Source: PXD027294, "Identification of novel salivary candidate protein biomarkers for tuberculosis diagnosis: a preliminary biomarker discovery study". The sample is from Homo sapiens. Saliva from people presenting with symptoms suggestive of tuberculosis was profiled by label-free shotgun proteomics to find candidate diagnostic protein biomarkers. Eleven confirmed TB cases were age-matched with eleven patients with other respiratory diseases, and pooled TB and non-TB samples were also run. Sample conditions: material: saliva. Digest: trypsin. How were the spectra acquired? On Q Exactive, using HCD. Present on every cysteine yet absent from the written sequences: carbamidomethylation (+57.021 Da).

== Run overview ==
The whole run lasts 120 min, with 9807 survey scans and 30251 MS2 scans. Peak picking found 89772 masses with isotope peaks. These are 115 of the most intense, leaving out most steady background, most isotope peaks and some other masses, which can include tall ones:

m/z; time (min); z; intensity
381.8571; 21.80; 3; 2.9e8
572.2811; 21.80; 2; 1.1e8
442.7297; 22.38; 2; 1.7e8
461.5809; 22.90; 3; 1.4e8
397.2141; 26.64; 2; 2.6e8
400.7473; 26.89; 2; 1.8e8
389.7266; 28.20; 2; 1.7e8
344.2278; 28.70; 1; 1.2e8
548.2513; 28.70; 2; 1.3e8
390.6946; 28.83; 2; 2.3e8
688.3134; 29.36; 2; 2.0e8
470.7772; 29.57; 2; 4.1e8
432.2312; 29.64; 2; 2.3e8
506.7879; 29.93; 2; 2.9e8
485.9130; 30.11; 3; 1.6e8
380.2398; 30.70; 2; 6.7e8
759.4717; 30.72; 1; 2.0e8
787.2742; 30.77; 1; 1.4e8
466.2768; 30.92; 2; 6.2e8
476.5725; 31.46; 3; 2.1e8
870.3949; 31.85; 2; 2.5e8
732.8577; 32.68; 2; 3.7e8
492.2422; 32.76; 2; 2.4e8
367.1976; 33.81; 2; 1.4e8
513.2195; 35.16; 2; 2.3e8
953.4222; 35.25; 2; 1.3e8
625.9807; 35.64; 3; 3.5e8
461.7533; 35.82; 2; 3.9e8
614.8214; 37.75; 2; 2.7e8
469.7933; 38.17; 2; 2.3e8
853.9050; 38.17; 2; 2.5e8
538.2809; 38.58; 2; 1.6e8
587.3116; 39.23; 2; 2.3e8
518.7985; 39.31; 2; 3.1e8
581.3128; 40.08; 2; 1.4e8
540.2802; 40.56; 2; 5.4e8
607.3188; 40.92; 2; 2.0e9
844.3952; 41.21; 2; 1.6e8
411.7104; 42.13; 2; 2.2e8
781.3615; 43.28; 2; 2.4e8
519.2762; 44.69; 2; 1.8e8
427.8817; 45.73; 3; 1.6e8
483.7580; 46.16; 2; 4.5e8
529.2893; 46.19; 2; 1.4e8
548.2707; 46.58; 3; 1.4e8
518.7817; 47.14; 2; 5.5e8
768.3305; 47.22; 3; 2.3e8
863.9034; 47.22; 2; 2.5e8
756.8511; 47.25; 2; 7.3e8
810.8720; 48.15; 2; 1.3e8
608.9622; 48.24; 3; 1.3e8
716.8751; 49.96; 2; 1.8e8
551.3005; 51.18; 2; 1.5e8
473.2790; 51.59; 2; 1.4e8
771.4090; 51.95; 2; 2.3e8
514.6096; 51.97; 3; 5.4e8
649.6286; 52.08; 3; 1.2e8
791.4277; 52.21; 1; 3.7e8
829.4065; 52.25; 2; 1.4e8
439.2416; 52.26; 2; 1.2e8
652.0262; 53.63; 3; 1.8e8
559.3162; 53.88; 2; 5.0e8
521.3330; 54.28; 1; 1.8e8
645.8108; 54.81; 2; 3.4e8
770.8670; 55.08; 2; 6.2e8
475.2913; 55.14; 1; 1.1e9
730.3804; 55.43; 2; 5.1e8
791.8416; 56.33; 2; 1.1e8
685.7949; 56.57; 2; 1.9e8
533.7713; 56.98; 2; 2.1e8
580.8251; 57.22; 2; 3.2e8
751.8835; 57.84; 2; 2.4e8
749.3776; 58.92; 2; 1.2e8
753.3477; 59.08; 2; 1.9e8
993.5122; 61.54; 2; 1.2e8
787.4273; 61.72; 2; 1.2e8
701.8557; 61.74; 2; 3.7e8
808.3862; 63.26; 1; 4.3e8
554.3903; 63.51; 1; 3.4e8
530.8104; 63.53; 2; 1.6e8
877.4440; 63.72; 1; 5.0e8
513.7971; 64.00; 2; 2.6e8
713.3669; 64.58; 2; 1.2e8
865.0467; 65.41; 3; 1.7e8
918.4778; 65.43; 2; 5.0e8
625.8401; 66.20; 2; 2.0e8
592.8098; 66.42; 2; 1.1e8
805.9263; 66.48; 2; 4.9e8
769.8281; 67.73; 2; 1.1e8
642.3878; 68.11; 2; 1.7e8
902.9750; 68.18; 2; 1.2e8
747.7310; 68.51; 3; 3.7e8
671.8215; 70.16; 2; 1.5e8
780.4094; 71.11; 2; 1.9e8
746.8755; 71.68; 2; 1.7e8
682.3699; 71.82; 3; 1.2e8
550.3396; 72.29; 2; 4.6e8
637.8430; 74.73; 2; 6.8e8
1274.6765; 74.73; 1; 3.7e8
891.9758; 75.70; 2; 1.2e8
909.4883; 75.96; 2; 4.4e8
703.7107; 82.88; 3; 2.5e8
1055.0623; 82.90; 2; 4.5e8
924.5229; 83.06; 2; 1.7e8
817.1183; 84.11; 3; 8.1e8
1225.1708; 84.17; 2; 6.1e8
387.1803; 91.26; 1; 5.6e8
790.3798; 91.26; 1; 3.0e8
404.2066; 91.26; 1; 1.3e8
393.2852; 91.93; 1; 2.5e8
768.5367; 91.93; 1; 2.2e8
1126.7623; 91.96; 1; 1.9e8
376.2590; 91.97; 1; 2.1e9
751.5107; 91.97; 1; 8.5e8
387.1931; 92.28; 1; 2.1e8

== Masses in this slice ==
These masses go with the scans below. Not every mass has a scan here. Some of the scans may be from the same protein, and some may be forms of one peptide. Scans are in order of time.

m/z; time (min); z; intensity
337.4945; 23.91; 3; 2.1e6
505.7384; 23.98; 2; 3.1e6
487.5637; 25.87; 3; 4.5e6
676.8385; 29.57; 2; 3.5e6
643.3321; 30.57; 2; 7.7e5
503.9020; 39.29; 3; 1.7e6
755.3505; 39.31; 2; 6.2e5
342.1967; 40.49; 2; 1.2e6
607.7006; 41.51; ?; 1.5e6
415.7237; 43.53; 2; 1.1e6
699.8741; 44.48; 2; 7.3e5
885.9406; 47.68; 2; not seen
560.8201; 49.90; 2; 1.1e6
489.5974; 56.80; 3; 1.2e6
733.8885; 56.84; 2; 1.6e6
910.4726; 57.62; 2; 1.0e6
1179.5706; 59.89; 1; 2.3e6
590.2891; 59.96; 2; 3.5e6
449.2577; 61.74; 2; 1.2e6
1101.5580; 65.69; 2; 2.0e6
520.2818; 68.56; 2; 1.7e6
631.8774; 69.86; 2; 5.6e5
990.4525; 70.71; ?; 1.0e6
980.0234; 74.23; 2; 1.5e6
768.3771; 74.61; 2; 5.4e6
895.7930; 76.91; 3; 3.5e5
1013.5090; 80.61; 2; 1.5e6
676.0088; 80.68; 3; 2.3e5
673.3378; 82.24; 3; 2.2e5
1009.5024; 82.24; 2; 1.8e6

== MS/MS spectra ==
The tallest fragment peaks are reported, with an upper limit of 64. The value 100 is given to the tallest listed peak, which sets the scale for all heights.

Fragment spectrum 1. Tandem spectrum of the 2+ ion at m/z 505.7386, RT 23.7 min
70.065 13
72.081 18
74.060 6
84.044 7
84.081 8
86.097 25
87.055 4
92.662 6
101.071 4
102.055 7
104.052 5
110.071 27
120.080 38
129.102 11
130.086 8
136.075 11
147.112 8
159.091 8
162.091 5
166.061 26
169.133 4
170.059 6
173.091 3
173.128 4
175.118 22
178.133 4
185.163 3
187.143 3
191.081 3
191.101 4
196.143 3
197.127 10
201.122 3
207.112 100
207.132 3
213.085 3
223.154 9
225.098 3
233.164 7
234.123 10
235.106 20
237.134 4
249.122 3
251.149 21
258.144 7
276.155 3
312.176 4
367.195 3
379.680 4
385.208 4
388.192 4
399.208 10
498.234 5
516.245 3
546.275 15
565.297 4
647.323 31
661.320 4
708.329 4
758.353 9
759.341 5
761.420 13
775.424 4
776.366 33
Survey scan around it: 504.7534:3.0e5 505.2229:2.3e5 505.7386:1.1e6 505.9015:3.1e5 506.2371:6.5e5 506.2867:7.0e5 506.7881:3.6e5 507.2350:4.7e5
Annotated peaks: 175.118 is y1, 312.176 is y2, 399.208 is y3, 546.275 is y4, 647.323 is y5, 776.366 is y6, 235.106 is b2, 758.353 is y6-H2O, 759.341 is y6-NH3, 379.680 is y6-H2O^2, 207.112 is a2, 225.098 is int(SH), 249.122 is int(TF), 74.060 is immonium T, 84.044 is immonium E-H2O, 102.055 is immonium E, 110.071 is immonium H, 120.080 is immonium F
Shortlist:
1) SFETFSHR, very high, 99%

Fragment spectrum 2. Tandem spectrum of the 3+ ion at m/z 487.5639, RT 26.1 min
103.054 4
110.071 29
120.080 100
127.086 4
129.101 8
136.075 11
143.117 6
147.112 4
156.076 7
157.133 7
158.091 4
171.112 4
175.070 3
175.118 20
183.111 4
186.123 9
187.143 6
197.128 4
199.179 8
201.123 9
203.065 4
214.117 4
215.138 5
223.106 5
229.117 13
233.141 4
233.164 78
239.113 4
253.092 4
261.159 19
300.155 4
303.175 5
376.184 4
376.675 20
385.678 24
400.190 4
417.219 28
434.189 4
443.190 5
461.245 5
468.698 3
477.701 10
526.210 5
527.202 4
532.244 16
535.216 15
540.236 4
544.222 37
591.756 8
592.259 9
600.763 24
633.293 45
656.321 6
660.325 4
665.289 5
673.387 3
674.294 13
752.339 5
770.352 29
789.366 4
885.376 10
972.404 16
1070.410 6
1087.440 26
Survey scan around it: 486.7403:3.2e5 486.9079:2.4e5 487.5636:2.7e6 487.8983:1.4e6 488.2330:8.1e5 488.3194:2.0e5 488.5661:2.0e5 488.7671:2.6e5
Annotated peaks: 175.118 is y1, 303.175 is y2, 417.219 is y3, 532.244 is y4, 633.293 is y5, 770.352 is y6, 385.678 is y6^2, 885.376 is y7, 443.190 is y7^2, 972.404 is y8, 1087.440 is y9, 544.222 is y9^2, 600.763 is y10^2, 674.294 is y11^2, 261.159 is b2, 158.091 is y1-NH3, 400.190 is y3-NH3, 752.339 is y6-H2O, 376.675 is y6-H2O^2, 434.189 is y7-H2O^2, 477.701 is y8-H2O^2, 1070.410 is y9-NH3, 535.216 is y9-H2O^2, 591.756 is y10-H2O^2, 665.289 is y11-H2O^2, 233.164 is a2, 175.070 is int(DS-CO), 201.123 is int(ID-CO), 203.065 is int(DS), 229.117 is int(ID), 239.113 is int(HT), 253.092 is int(DH), 376.184 is int(FID), 110.071 is immonium H, 120.080 is immonium F, 592.259 is y10-H2O^2 13C
Shortlist:
1) IFIDSDHTDNQR, very high, 99%

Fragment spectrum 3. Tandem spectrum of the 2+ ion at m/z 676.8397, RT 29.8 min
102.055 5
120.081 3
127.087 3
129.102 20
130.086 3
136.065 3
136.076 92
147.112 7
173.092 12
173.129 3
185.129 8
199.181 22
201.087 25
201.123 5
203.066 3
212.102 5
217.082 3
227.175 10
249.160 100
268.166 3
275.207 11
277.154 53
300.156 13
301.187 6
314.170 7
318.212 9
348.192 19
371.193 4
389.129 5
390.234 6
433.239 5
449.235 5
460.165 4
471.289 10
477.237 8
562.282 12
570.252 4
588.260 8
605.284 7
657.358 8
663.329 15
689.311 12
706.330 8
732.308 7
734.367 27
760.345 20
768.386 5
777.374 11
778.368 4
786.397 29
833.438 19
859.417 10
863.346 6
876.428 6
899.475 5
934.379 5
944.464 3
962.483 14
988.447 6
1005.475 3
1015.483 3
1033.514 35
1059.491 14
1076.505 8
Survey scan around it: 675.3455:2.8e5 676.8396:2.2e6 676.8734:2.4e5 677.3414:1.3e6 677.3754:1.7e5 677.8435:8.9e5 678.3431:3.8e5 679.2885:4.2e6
Annotated peaks: 147.112 is y1, 318.212 is y2, 433.239 is y3, 605.284 is y5, 706.330 is y6, 777.374 is y7, 876.428 is y8, 1005.475 is y9, 1076.505 is y10, 277.154 is b2, 348.192 is b3, 477.237 is b4, 129.102 is y1-H2O, 130.086 is y1-NH3, 301.187 is y2-NH3, 588.260 is y5-NH3, 689.311 is y6-NH3, 760.345 is y7-NH3, 859.417 is y8-NH3, 988.447 is y9-NH3, 1059.491 is y10-NH3, 249.160 is a2, 449.235 is a4, 173.092 is int(AT), 185.129 is int(LA), 201.087 is int(AE), 300.156 is int(AEV), 314.170 is int(LAE), 371.193 is int(AEVA), 389.129 is int(TGDD), 102.055 is immonium E, 136.076 is immonium Y
Shortlist:
1) YLAEVATGDDK(+43.01)K, high, 85%

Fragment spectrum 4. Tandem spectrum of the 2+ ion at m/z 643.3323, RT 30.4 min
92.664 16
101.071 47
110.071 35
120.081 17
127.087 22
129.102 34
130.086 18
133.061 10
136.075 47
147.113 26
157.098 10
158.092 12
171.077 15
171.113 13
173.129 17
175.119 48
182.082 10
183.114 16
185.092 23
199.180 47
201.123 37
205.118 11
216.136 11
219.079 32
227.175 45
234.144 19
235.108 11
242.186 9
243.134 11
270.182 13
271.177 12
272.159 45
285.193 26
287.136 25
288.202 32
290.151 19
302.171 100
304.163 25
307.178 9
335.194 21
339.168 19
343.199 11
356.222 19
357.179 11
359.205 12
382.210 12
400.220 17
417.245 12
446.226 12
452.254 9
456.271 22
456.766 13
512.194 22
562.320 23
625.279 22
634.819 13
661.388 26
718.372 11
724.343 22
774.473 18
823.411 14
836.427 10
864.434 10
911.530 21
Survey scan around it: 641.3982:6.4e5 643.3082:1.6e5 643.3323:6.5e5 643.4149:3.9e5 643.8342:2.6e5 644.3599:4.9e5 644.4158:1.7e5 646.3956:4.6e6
Annotated peaks: 147.113 is y1, 234.144 is y2, 335.194 is y3, 562.320 is y5, 661.388 is y6, 774.473 is y7, 911.530 is y8, 456.271 is y8^2, 512.194 is b4, 625.279 is b5, 724.343 is b6, 823.411 is b7, 129.102 is y1-H2O, 130.086 is y1-NH3, 216.136 is y2-H2O, 446.226 is y4-NH3, 219.079 is a2, 634.819 is precursor-NH3^2, 101.071 is immonium Q, 110.071 is immonium H
Shortlist:
1) DMQHLVVQTSK, very high, 99%

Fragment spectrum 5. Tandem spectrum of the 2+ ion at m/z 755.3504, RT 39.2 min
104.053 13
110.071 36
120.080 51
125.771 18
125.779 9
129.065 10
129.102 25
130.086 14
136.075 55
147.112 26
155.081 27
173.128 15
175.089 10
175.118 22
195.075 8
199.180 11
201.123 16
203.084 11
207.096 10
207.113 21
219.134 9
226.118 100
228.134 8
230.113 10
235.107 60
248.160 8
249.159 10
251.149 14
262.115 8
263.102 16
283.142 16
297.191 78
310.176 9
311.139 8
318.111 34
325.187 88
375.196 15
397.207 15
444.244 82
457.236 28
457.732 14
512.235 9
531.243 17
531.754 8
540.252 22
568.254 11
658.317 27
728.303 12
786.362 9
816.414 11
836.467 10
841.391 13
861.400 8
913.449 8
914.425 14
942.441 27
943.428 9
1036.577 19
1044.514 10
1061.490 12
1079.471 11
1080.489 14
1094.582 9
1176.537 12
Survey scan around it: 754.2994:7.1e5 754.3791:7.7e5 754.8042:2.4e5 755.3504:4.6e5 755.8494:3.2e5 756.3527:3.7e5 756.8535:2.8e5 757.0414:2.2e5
Annotated peaks: 147.112 is y1, 310.176 is y2, 397.207 is y3, 512.235 is y4, 728.303 is y6, 841.391 is y7, 942.441 is y8, 540.252 is y9^2, 203.084 is b2, 318.111 is b3, 568.254 is b5, 129.102 is y1-H2O, 130.086 is y1-NH3, 1061.490 is y9-H2O, 531.243 is y9-H2O^2, 175.089 is a2, 104.053 is immonium M, 110.071 is immonium H, 136.075 is immonium Y
Shortlist:
1) MADLHTLSEDSYK, very high, 99%

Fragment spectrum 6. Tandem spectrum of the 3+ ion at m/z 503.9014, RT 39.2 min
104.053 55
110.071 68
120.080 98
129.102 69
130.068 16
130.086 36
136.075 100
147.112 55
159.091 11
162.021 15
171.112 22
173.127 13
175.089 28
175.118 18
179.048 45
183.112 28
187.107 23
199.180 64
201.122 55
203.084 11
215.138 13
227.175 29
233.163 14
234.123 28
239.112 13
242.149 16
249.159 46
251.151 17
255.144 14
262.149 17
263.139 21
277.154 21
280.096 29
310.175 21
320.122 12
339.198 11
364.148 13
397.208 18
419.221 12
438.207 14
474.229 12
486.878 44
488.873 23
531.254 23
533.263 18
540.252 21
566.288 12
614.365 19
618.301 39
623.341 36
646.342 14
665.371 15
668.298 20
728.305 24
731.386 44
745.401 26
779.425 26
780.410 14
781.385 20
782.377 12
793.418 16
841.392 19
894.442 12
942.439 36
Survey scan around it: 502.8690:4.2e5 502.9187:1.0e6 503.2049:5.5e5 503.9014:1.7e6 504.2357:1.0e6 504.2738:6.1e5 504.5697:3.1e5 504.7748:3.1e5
Same neutral mass as scan 5, in a different charge state and at about the same time. Shared peaks include that scan's b2, y1, y2, y3, y6, y7, y8 and y9^2.
Annotated peaks: 147.112 is y1, 310.175 is y2, 397.208 is y3, 728.305 is y6, 841.392 is y7, 942.439 is y8, 540.252 is y9^2, 203.084 is b2, 782.377 is b7, 129.102 is y1-H2O, 130.086 is y1-NH3, 175.089 is a2, 104.053 is immonium M, 110.071 is immonium H, 136.075 is immonium Y
Shortlist:
1) MADLHTLSEDSYK, very high, 99%

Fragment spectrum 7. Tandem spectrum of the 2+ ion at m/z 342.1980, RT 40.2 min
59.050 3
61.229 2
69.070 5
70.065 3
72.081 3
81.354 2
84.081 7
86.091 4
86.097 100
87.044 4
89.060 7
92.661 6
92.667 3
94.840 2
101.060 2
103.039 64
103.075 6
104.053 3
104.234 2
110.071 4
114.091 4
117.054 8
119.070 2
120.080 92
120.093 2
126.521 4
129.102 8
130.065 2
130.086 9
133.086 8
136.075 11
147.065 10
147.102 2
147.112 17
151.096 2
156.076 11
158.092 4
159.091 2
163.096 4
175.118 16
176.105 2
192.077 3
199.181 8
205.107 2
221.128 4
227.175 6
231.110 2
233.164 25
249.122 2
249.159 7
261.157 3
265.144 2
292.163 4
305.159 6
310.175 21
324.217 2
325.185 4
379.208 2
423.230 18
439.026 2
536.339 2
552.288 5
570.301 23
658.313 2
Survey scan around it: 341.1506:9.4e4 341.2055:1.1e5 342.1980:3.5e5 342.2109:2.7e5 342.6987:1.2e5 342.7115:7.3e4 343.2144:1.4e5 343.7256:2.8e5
Annotated peaks: no ion series assigned
Shortlist: not identified

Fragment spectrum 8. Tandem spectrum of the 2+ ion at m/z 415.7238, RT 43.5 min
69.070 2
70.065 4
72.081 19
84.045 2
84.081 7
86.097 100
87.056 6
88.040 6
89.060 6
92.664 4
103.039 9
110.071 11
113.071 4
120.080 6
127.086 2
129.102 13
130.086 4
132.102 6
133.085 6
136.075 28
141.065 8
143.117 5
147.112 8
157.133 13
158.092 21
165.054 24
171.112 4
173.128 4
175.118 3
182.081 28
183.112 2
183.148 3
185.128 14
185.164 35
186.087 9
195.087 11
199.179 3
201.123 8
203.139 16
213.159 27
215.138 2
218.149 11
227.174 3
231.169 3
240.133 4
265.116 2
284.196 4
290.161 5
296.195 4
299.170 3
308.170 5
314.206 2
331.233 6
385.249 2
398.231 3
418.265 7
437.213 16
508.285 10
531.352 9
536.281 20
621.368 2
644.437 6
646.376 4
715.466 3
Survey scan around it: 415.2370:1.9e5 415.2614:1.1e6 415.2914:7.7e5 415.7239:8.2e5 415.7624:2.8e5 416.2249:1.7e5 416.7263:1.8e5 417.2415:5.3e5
Annotated peaks: 182.081 is y1, 195.087 is b2, 308.170 is b3, 437.213 is b4, 536.281 is b5, 290.161 is b3-H2O, 508.285 is a5, 72.081 is immonium V, 84.045 is immonium E-H2O, 86.097 is immonium L/I, 110.071 is immonium H, 136.075 is immonium Y
Shortlist:
1) HGLEVIY, high, 95%

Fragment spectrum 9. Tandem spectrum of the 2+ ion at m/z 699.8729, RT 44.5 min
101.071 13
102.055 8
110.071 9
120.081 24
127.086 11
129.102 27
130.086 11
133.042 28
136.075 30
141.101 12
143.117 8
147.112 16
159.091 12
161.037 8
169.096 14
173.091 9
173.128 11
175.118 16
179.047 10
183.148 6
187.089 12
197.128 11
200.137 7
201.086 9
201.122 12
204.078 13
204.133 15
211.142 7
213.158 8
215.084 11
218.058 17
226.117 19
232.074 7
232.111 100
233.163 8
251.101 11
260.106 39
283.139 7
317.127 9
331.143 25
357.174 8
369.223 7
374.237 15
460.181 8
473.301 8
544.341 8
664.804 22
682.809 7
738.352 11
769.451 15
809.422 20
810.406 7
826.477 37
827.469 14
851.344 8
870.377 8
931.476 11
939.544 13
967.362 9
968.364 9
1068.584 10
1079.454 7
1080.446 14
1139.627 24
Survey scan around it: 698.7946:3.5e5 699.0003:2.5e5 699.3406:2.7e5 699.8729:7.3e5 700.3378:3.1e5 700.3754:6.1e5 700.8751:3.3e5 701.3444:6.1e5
Annotated peaks: 147.112 is y1, 374.237 is y4, 473.301 is y5, 544.341 is y6, 769.451 is y8, 826.477 is y9, 939.544 is y10, 1068.584 is y11, 1139.627 is y12, 260.106 is b2, 331.143 is b3, 460.181 is b4, 129.102 is y1-H2O, 130.086 is y1-NH3, 133.042 is a1, 232.111 is a2, 283.139 is int(GPQ), 101.071 is immonium Q, 102.055 is immonium E
Shortlist:
1) CVAELGPQAVGAVK, very high, 99%

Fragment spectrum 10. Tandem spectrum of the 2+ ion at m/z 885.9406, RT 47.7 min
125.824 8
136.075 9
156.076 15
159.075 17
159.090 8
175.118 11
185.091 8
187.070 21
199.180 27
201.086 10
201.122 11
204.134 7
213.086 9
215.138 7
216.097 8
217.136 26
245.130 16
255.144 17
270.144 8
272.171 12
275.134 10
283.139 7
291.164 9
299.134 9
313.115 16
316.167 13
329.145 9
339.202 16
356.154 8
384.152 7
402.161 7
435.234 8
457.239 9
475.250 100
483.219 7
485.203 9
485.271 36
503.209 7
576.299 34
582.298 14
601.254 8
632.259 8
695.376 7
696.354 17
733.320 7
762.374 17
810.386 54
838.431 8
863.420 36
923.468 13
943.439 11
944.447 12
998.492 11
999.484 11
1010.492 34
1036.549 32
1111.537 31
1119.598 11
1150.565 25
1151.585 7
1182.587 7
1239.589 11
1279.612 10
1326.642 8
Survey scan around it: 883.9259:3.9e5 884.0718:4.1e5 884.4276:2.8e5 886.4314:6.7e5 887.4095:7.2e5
Annotated peaks: 156.076 is y1, 255.144 is y2, 696.354 is y6, 838.431 is y8, 1326.642 is y14, 245.130 is b2, 316.167 is b3, 217.136 is a2
Shortlist:
1) MIAETSSGGVAANDVIVH, moderate, 80%

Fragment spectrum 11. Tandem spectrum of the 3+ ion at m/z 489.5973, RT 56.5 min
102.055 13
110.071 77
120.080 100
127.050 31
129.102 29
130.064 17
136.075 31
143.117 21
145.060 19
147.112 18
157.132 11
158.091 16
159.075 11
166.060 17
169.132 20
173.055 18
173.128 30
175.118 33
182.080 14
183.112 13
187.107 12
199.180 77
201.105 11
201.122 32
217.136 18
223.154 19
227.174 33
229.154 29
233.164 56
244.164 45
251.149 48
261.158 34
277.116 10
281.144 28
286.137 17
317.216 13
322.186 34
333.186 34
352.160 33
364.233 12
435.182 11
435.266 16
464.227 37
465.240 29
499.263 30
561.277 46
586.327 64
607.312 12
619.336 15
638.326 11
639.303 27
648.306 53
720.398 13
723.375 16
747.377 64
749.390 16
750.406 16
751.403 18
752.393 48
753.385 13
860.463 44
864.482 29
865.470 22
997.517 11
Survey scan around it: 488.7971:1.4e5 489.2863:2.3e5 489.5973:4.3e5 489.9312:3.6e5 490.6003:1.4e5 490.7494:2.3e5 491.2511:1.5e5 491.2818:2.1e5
Annotated peaks: 175.118 is y1, 333.186 is y3, 464.227 is y4, 561.277 is y5, 281.144 is y5^2, 648.306 is y6, 747.377 is y7, 860.463 is y8, 997.517 is y9, 499.263 is y9^2, 173.055 is b2, 286.137 is b3, 607.312 is b6, 720.398 is b7, 158.091 is y1-NH3, 145.060 is a2, 322.186 is int(AIH), 364.233 is int(IHL), 435.266 is int(LAIH), 110.071 is immonium H
Shortlist:
1) GDLAIHLVSPMGTR, very high, 99%

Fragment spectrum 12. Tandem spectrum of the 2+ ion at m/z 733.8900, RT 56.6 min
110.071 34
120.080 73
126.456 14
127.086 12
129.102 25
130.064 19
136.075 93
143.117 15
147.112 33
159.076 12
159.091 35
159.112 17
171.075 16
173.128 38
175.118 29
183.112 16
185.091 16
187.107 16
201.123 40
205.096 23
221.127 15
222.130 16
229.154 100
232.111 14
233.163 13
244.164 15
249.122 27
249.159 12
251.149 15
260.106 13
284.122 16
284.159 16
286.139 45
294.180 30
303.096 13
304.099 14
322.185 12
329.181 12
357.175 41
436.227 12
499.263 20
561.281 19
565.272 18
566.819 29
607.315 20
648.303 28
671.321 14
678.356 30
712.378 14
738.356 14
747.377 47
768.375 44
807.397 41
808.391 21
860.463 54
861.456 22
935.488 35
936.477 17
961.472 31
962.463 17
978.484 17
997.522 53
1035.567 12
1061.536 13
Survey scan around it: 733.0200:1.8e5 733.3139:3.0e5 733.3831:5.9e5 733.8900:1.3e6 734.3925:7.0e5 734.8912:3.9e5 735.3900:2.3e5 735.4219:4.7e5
The same neutral mass as scan 11, at another charge and at about the same time. The peaks in common include scan 11's b6, y1, y5, y6, y7, y8, y9 and y9^2.
Annotated peaks: 175.118 is y1, 561.281 is y5, 648.303 is y6, 747.377 is y7, 860.463 is y8, 997.522 is y9, 499.263 is y9^2, 286.139 is b3, 357.175 is b4, 607.315 is b6, 329.181 is a4, 284.159 is int(VSP), 322.185 is int(AIH), 110.071 is immonium H
Shortlist:
1) GDLAIHLVSPMGTR, very high, 99%

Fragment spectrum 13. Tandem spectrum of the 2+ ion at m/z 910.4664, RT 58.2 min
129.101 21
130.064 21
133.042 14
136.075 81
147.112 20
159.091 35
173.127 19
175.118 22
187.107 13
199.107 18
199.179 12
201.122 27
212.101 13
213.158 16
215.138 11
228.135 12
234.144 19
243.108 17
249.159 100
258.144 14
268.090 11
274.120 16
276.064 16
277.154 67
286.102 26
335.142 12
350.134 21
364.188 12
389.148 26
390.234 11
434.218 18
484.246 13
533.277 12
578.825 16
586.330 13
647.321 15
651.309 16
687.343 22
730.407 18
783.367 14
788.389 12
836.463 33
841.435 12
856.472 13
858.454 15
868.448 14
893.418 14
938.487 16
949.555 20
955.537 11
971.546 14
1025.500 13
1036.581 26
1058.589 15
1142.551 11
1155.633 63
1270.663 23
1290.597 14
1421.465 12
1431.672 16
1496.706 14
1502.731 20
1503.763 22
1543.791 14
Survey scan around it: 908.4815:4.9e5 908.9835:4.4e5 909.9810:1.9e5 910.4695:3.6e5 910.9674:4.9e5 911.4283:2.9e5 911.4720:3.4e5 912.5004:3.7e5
Annotated peaks: 147.112 is y1, 730.407 is y6, 858.454 is y7, 971.546 is y8, 1058.589 is y9, 1155.633 is y10, 1270.663 is y11, 1543.791 is y13, 277.154 is b2, 390.234 is b3, 129.101 is y1-H2O, 258.144 is y2-H2O, 841.435 is y7-NH3, 249.159 is a2, 389.148 is int(LCD), 484.246 is int(IQNQ), 133.042 is immonium C(cam), 136.075 is immonium Y
Shortlist:
1) YILCDPSIQNQIVEK, very high, 99%

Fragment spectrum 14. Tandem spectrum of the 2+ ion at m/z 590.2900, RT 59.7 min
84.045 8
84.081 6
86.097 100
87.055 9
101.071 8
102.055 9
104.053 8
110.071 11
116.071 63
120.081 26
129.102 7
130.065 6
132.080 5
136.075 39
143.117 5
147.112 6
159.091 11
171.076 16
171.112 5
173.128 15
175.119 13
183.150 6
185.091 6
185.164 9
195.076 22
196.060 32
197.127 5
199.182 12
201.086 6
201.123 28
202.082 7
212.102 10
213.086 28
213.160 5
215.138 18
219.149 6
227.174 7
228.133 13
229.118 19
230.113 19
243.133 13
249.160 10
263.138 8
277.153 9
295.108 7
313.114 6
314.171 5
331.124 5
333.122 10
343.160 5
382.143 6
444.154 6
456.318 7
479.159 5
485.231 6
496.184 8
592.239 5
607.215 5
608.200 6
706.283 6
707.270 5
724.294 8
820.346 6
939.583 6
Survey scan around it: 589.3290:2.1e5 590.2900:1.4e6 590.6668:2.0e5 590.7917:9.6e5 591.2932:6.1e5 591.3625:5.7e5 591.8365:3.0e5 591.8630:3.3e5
Annotated peaks: 116.071 is y1, 230.113 is y2, 229.118 is b2, 343.160 is b3, 724.294 is b6, 212.102 is y2-H2O, 213.086 is y2-NH3, 706.283 is b6-H2O, 707.270 is b6-NH3, 820.346 is b7-NH3, 201.123 is a2, 199.182 is int(II-CO), 202.082 is int(NS), 227.174 is int(II), 228.133 is int(IN), 249.160 is int(YI-CO), 277.153 is int(YI), 295.108 is int(MY), 313.114 is int(ENS-H2O), 331.124 is int(ENS), 333.122 is int(NSM), 382.143 is int(SMY), 496.184 is int(NSMY), 84.045 is immonium E-H2O, 86.097 is immonium L/I, 87.055 is immonium N, 102.055 is immonium E, 104.053 is immonium M, 136.075 is immonium Y
Shortlist:
1) VENSMYIINP, very high, 99%

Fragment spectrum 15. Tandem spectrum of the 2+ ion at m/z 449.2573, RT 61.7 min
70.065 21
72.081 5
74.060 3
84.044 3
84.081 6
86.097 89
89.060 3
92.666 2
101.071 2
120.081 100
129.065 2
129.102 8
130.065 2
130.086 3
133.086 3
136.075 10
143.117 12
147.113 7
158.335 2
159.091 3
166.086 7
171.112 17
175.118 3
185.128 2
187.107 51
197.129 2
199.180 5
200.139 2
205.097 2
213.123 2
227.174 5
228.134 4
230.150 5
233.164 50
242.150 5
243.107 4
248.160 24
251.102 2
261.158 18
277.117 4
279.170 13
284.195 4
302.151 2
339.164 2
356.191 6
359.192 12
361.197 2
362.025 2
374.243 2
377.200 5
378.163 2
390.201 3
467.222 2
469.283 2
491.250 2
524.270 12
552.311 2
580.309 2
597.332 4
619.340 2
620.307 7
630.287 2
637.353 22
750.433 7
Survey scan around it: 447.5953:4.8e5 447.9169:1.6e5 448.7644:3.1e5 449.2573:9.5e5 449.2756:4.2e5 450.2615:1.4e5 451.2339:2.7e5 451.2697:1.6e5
Annotated peaks: 147.113 is y1, 248.160 is y2, 377.200 is y3, 524.270 is y4, 637.353 is y5, 750.433 is y6, 261.158 is b2, 374.243 is b3, 129.102 is y1-H2O, 130.086 is y1-NH3, 230.150 is y2-H2O, 359.192 is y3-H2O, 619.340 is y5-H2O, 233.164 is a2, 199.180 is int(LL-CO), 227.174 is int(LL), 277.117 is int(FE), 378.163 is int(FET), 390.201 is int(LFE), 491.250 is int(LFET), 74.060 is immonium T, 84.044 is immonium E-H2O, 84.081 is immonium K-NH3, 86.097 is immonium L/I, 120.081 is immonium F
Shortlist:
1) FLLFETK, very high, 99%

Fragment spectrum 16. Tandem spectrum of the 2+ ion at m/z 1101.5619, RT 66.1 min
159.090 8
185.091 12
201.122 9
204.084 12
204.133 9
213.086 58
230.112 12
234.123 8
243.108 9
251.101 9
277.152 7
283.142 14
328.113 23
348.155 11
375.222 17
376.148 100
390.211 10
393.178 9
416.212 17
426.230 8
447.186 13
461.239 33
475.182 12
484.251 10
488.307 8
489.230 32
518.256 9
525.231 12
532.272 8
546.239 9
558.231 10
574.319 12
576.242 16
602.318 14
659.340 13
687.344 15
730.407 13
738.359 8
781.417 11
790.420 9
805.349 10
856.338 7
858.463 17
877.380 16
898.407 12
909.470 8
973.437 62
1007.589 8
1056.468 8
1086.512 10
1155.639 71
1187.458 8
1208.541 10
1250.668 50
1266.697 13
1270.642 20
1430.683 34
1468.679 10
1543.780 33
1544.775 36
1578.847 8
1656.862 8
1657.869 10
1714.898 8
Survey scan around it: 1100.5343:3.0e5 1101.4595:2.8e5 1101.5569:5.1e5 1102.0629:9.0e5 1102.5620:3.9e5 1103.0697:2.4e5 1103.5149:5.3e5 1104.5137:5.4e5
Against scan 13, the neutral mass is about 382.19 Da heavier. The peaks in common include that scan's y6, y7, y10, y11 and y13. Moved by the same mass: that scan's b2 to 659.340 (b6 here).
Annotated peaks: 375.222 is y3, 488.307 is y4, 730.407 is y6, 858.463 is y7, 1155.639 is y10, 1270.642 is y11, 1430.683 is y12, 1543.780 is y13, 1656.862 is y14, 659.340 is b6, 376.148 is int(PDY), 426.230 is int(PSIQ), 447.186 is int(APDY), 484.251 is int(IQNQ), 489.230 is int(PDYI), 602.318 is int(PDYIL), 1544.775 is y13 13C, 1657.869 is y14 13C
Shortlist:
1) VAPDYILCDPSIQNQIVEK, very high, 99%

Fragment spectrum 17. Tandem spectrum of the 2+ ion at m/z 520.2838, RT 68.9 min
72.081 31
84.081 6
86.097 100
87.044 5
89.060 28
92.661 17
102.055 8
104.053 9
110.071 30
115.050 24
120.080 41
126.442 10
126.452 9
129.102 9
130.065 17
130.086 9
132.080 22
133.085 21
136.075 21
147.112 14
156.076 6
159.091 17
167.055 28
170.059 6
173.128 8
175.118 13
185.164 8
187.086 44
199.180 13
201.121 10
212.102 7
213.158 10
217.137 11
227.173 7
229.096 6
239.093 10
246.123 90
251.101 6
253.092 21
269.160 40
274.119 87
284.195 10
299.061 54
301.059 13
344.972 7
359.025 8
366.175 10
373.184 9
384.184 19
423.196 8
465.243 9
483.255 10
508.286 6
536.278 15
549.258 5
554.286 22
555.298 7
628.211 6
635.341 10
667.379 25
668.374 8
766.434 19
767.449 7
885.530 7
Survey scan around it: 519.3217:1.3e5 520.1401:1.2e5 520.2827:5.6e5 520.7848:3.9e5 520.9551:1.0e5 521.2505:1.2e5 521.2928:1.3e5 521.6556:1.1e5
Annotated peaks: 269.160 is y2, 384.184 is y3, 483.255 is y4, 554.286 is y5, 667.379 is y6, 766.434 is y7, 274.119 is b2, 373.184 is b3, 366.175 is y3-H2O, 465.243 is y4-H2O, 536.278 is y5-H2O, 246.123 is a2, 185.164 is int(VL-CO), 213.158 is int(VL), 253.092 is int(DH), 284.195 is int(VLA), 423.196 is int(AVDH), 72.081 is immonium V, 86.097 is immonium L/I, 110.071 is immonium H, 159.091 is immonium W
Shortlist:
1) SWVLAVDHL, very high, 99%

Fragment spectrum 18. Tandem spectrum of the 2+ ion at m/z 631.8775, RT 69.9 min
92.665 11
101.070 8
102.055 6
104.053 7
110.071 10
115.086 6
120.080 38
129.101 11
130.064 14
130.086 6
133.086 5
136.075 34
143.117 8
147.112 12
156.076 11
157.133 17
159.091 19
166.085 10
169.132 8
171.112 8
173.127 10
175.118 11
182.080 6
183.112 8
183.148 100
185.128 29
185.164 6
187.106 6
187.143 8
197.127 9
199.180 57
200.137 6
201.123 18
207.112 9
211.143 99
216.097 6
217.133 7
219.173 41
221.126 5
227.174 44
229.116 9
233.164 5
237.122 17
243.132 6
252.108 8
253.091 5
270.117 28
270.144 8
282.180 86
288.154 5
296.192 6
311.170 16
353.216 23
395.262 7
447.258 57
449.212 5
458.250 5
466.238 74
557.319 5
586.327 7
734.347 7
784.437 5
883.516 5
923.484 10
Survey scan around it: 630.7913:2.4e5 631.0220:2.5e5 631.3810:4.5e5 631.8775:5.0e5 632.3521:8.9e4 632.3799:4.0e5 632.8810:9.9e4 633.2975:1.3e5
Annotated peaks: 156.076 is y1, 270.117 is y2, 466.238 is y4, 923.484 is y9, 227.174 is b2, 252.108 is y2-H2O, 253.091 is y2-NH3, 449.212 is y4-NH3, 199.180 is a2, 270.144 is int(LSS-H2O), 288.154 is int(LSS), 311.170 is int(PVN), 110.071 is immonium H
Shortlist:
1) LLLSSLGIPVNH, moderate, 70%

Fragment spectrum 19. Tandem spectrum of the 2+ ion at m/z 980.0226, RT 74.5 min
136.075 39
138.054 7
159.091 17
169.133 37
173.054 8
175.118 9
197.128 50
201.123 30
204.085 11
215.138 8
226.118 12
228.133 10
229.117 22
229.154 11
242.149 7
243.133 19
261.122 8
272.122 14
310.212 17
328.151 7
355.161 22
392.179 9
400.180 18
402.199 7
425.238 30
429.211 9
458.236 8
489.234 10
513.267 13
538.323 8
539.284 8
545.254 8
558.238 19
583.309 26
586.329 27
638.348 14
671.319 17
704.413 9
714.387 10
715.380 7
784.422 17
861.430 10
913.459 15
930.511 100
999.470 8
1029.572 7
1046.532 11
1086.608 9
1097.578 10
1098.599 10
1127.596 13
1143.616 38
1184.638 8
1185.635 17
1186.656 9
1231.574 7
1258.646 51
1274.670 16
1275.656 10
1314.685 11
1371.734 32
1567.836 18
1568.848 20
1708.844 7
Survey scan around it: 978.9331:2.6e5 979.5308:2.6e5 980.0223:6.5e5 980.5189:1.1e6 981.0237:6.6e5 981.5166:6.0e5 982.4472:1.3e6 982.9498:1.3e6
Annotated peaks: 704.413 is y6, 930.511 is y8, 1029.572 is y9, 1086.608 is y10, 1143.616 is y11, 1258.646 is y12, 1371.734 is y13, 1567.836 is y15, 784.422 is y15^2, 229.117 is b2, 392.179 is b3, 489.234 is b4, 586.329 is y5-NH3, 201.123 is a2, 310.212 is int(PVI), 328.151 is int(PET), 425.238 is int(PVIN(+0.98)), 558.238 is int(PETTE), 671.319 is int(PETTEL), 136.075 is immonium Y, 1568.848 is y15 13C
Shortlist:
1) DLYPVIN(+0.98)GGVPETTELLK, very high, 99%

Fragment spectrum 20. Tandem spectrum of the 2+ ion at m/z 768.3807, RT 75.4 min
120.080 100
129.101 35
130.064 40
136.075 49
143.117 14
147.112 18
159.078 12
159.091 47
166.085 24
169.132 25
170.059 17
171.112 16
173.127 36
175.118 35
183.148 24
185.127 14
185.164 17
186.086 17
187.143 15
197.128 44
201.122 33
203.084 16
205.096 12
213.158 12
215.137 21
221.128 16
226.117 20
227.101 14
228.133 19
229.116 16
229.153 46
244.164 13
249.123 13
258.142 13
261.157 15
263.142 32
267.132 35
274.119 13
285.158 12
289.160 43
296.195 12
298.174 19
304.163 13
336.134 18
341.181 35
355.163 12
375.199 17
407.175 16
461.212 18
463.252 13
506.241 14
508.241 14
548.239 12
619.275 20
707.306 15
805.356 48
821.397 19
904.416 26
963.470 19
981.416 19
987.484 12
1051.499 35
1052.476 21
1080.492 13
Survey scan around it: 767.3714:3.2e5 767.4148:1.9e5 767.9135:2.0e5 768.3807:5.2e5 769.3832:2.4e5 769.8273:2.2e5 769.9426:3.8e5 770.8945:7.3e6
Annotated peaks: 175.118 is y1, 289.160 is y3, 461.212 is y5, 548.239 is y6, 619.275 is y7, 805.356 is y8, 904.416 is y9, 1051.499 is y10, 228.133 is b3, 285.158 is b4, 258.142 is int(LGS), 120.080 is immonium F, 159.091 is immonium W
Shortlist:
1) GGLGSIFVWASGN(+0.98)GGR, very high, 98%

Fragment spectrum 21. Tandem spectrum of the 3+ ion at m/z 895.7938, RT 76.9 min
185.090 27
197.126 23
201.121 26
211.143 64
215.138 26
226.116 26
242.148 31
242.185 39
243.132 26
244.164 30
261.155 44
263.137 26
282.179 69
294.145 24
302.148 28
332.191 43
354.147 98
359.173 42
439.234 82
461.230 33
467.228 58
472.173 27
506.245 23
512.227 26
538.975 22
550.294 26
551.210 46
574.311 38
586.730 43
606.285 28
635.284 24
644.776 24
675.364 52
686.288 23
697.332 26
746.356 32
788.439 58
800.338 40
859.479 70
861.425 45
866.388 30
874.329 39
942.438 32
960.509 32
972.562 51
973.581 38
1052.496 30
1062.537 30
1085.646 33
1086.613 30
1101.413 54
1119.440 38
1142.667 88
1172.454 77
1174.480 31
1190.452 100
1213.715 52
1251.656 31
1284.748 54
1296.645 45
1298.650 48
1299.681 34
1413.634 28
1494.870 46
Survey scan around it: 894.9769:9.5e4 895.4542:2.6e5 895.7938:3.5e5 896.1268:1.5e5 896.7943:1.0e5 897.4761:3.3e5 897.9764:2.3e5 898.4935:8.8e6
Annotated peaks: 261.155 is y2, 332.191 is y3, 461.230 is y4, 574.311 is y5, 675.364 is y6, 788.439 is y7, 859.479 is y8, 972.562 is y9, 1085.646 is y10, 1142.667 is y11, 1213.715 is y12, 1284.748 is y13, 1494.870 is y15, 874.329 is b8, 1119.440 is b11, 1190.452 is b12, 800.338 is b17^2, 472.173 is b9-H2O^2, 1101.413 is b11-H2O, 551.210 is b11-H2O^2, 1172.454 is b12-H2O, 586.730 is b12-H2O^2, 197.126 is int(LT-H2O), 211.143 is int(PL), 215.138 is int(LT), 242.148 is int(AGI), 243.132 is int(LE), 282.179 is int(APL)
Shortlist:
1) CTESHTGTSASAPLAAGIIALTLEANK with an M+1 precursor, very high, 99%

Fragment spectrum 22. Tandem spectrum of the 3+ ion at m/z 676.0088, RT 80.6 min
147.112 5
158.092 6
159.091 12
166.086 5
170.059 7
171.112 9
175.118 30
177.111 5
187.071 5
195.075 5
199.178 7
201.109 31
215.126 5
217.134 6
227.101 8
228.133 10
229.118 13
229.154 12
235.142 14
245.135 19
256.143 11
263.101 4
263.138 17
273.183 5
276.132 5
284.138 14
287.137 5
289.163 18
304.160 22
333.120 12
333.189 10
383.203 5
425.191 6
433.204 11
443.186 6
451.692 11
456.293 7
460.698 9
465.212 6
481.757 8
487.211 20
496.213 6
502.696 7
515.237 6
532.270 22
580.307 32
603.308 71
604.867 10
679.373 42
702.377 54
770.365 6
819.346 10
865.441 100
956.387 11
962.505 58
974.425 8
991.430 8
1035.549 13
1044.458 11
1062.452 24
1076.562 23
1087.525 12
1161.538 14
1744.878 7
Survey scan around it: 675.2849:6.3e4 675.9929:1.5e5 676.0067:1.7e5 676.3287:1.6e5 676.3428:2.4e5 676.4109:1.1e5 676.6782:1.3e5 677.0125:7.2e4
Annotated peaks: 175.118 is y1, 304.160 is y2, 580.307 is y4, 679.373 is y5, 962.505 is y7, 481.757 is y7^2, 229.118 is b2, 158.092 is y1-NH3, 287.137 is y2-NH3, 333.120 is int(NSM), 383.203 is int(PWV), 159.091 is immonium W
Shortlist:
1) VENSMYIINPWVYLER, very high, 99%
Probable second peptide in the scan: QGHFYGETAAVYVAVEER (3+, m/z 675.99): 433.204 is y3, 532.270 is y4, 603.308 is y5, 702.377 is y6, 865.441 is y7, 1035.549 is y9, 1062.452 is b10

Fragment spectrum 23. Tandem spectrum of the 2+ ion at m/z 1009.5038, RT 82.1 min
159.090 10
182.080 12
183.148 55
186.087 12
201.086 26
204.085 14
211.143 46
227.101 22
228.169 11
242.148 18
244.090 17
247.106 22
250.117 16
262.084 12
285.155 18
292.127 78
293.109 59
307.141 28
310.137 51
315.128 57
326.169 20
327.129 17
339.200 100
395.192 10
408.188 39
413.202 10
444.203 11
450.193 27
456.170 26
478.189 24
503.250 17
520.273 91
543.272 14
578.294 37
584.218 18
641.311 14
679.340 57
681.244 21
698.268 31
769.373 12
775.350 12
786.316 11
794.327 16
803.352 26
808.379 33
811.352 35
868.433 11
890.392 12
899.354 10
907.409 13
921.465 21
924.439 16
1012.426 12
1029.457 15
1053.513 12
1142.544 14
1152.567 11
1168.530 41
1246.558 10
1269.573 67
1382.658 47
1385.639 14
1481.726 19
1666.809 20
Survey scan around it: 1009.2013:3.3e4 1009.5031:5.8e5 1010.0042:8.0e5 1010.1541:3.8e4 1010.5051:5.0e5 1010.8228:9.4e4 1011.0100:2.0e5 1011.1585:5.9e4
Annotated peaks: 182.080 is y1, 310.137 is y2, 520.273 is y4, 1029.457 is b9, 1142.544 is b10, 1385.639 is b12, 292.127 is y2-H2O, 293.109 is y2-NH3, 503.250 is y4-NH3, 899.354 is b8-NH3, 1012.426 is b9-NH3, 159.090 is immonium W
Shortlist:
1) FAPDNEQNILWGLPLQY, high, 90%

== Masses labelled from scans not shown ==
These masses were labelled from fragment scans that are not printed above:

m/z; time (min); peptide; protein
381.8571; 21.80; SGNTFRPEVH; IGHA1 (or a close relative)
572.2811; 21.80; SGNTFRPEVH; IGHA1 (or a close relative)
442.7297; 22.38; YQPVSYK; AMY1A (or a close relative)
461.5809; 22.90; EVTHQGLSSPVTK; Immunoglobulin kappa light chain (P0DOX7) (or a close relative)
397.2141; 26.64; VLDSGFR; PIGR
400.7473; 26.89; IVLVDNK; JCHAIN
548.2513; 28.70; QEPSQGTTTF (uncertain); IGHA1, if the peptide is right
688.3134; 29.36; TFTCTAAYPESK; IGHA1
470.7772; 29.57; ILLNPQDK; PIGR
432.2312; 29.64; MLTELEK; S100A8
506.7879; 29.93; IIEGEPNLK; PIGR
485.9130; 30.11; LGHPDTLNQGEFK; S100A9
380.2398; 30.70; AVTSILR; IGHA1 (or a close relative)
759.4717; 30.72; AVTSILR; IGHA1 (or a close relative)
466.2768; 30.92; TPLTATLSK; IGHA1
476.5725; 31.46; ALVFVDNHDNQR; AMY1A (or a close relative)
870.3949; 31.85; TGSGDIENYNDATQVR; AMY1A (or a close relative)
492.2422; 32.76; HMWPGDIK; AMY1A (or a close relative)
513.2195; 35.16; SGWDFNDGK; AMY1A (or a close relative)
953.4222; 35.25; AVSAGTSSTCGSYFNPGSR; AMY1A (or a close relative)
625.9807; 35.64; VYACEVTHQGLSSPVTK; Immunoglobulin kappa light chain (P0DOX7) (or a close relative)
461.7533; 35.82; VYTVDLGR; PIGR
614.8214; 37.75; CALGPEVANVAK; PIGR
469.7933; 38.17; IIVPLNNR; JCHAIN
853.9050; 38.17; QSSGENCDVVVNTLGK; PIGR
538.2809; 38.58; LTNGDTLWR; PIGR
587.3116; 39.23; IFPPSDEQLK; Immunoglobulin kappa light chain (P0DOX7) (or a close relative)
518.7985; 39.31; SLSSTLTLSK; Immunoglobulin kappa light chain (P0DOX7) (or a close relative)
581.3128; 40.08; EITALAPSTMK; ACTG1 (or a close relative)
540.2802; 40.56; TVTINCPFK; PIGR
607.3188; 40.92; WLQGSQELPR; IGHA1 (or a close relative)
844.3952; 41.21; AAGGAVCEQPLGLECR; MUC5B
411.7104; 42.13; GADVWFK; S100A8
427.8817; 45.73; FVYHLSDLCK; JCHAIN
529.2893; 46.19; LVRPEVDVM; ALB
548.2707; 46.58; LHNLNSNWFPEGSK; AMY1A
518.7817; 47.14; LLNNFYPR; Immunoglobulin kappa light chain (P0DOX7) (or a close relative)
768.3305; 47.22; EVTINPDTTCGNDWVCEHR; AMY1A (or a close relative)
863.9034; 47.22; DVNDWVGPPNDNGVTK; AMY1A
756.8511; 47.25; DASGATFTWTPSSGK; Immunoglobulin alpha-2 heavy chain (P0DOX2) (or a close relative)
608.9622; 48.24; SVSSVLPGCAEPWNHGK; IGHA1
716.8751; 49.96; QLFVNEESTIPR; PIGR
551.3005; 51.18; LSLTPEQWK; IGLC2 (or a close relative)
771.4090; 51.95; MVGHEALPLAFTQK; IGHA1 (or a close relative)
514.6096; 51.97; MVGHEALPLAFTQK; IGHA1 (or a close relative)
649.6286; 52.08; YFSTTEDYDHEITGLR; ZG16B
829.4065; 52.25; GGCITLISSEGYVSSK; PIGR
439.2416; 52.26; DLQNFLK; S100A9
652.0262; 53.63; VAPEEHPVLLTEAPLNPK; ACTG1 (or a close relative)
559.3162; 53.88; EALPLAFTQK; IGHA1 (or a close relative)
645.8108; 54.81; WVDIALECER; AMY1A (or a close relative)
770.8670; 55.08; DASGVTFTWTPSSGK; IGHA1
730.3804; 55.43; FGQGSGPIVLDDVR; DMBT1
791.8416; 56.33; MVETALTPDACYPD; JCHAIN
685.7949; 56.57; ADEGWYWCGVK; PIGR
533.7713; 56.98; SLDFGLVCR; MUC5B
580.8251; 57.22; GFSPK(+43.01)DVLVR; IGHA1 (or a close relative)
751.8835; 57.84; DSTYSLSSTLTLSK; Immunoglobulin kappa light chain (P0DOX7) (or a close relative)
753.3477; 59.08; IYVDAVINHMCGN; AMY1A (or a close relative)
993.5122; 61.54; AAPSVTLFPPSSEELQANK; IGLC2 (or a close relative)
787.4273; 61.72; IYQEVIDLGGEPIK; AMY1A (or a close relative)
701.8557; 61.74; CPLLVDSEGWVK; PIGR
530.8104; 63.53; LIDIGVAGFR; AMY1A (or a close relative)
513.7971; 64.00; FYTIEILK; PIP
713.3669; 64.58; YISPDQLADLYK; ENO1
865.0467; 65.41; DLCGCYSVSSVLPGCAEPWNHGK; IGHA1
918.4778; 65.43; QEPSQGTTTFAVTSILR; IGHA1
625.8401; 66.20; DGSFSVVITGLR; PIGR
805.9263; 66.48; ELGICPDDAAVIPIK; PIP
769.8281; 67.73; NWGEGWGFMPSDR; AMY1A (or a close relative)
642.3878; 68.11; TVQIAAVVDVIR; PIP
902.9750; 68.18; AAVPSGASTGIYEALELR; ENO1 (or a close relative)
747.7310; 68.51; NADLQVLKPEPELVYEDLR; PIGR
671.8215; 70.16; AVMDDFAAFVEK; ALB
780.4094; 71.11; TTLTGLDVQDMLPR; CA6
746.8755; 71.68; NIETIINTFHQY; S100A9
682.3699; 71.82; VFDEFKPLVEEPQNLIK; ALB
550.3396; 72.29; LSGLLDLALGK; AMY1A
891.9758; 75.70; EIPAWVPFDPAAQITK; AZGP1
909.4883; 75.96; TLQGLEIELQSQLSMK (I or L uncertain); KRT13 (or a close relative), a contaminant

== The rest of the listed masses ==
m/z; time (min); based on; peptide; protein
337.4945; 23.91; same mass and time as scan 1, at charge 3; SFETFSHR; ALDH3A1
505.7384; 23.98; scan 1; SFETFSHR; ALDH3A1
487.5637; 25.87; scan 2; IFIDSDHTDNQR; P4HB
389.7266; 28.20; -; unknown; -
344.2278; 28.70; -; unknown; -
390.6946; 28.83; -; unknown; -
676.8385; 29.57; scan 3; YLAEVATGDDK(+43.01)K; SFN
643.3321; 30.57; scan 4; DMQHLVVQTSK; FURIN
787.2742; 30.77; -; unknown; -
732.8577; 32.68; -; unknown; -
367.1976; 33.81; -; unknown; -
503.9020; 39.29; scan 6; MADLHTLSEDSYK; SFN
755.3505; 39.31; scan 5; MADLHTLSEDSYK; SFN
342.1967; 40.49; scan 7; unknown; -
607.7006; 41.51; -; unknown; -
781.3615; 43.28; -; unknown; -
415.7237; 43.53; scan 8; HGLEVIY; HSP90AA1 (or a close relative)
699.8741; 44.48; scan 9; CVAELGPQAVGAVK; SCGB3A1
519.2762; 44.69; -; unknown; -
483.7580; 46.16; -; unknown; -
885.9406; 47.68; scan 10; MIAETSSGGVAANDVIVH (uncertain); ALDH3A1, if the peptide is right
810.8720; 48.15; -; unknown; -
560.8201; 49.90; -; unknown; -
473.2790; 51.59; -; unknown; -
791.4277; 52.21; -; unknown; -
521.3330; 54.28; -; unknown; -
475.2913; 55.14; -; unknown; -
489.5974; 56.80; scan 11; GDLAIHLVSPMGTR; FURIN
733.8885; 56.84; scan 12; GDLAIHLVSPMGTR; FURIN
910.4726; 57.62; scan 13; YILCDPSIQNQIVEK; ALDH3A1
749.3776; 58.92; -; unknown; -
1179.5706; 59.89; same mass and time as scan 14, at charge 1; VENSMYIINP; LEG1
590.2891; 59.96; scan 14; VENSMYIINP; LEG1
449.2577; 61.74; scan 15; FLLFETK; C1QTNF3
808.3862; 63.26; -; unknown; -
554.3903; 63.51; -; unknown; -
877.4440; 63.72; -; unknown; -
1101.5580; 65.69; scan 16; VAPDYILCDPSIQNQIVEK; ALDH3A1
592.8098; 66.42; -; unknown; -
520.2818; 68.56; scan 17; SWVLAVDHL; LEG1
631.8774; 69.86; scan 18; LLLSSLGIPVNH (uncertain); SCGB3A1, if the peptide is right
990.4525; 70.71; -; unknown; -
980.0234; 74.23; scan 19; DLYPVIN(+0.98)GGVPETTELLK; ALDH3A1
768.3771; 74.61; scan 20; GGLGSIFVWASGN(+0.98)GGR; FURIN
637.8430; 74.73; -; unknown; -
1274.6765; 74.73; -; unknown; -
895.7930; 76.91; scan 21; CTESHTGTSASAPLAAGIIALTLEANK with an M+1 precursor; FURIN
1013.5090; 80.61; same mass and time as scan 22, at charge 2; VENSMYIINPWVYLER; LEG1
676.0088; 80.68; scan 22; VENSMYIINPWVYLER; LEG1
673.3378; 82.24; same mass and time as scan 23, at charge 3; FAPDNEQNILWGLPLQY; LEG1
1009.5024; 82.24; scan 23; FAPDNEQNILWGLPLQY; LEG1
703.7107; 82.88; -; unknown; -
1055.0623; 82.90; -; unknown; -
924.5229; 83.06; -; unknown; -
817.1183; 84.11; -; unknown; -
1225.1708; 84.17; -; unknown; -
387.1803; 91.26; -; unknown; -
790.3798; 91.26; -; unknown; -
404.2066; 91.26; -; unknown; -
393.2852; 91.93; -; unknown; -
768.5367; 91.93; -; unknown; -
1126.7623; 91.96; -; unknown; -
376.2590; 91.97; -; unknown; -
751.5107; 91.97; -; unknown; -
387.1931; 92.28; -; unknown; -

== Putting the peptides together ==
- Scans 1, 13, 16 and 19: 4 peptides of Aldehyde dehydrogenase, dimeric NADP-preferring (ALDH3A1, P30838). These scans cover residues 161-178, 245-263 and 418-425 of its 453 residues. Scan 10 may belong here too.
- Scans 3, 5 and 6: 2 peptides of 14-3-3 protein sigma (SFN, P31947). These scans cover residues 130-141 and 202-214 of its 248 residues.
- Scans 4, 11, 12, 20 and 21: 4 peptides of Furin (FURIN, P09958). These scans cover residues 283-298, 360-386, 392-402 and 499-512 of its 794 residues.
- Scans 14, 17, 22 and 23: 4 peptides of Protein LEG1 homolog (LEG1, Q6P5S2). These scans cover residues 45-60, 78-94 and 239-247 of its 330 residues.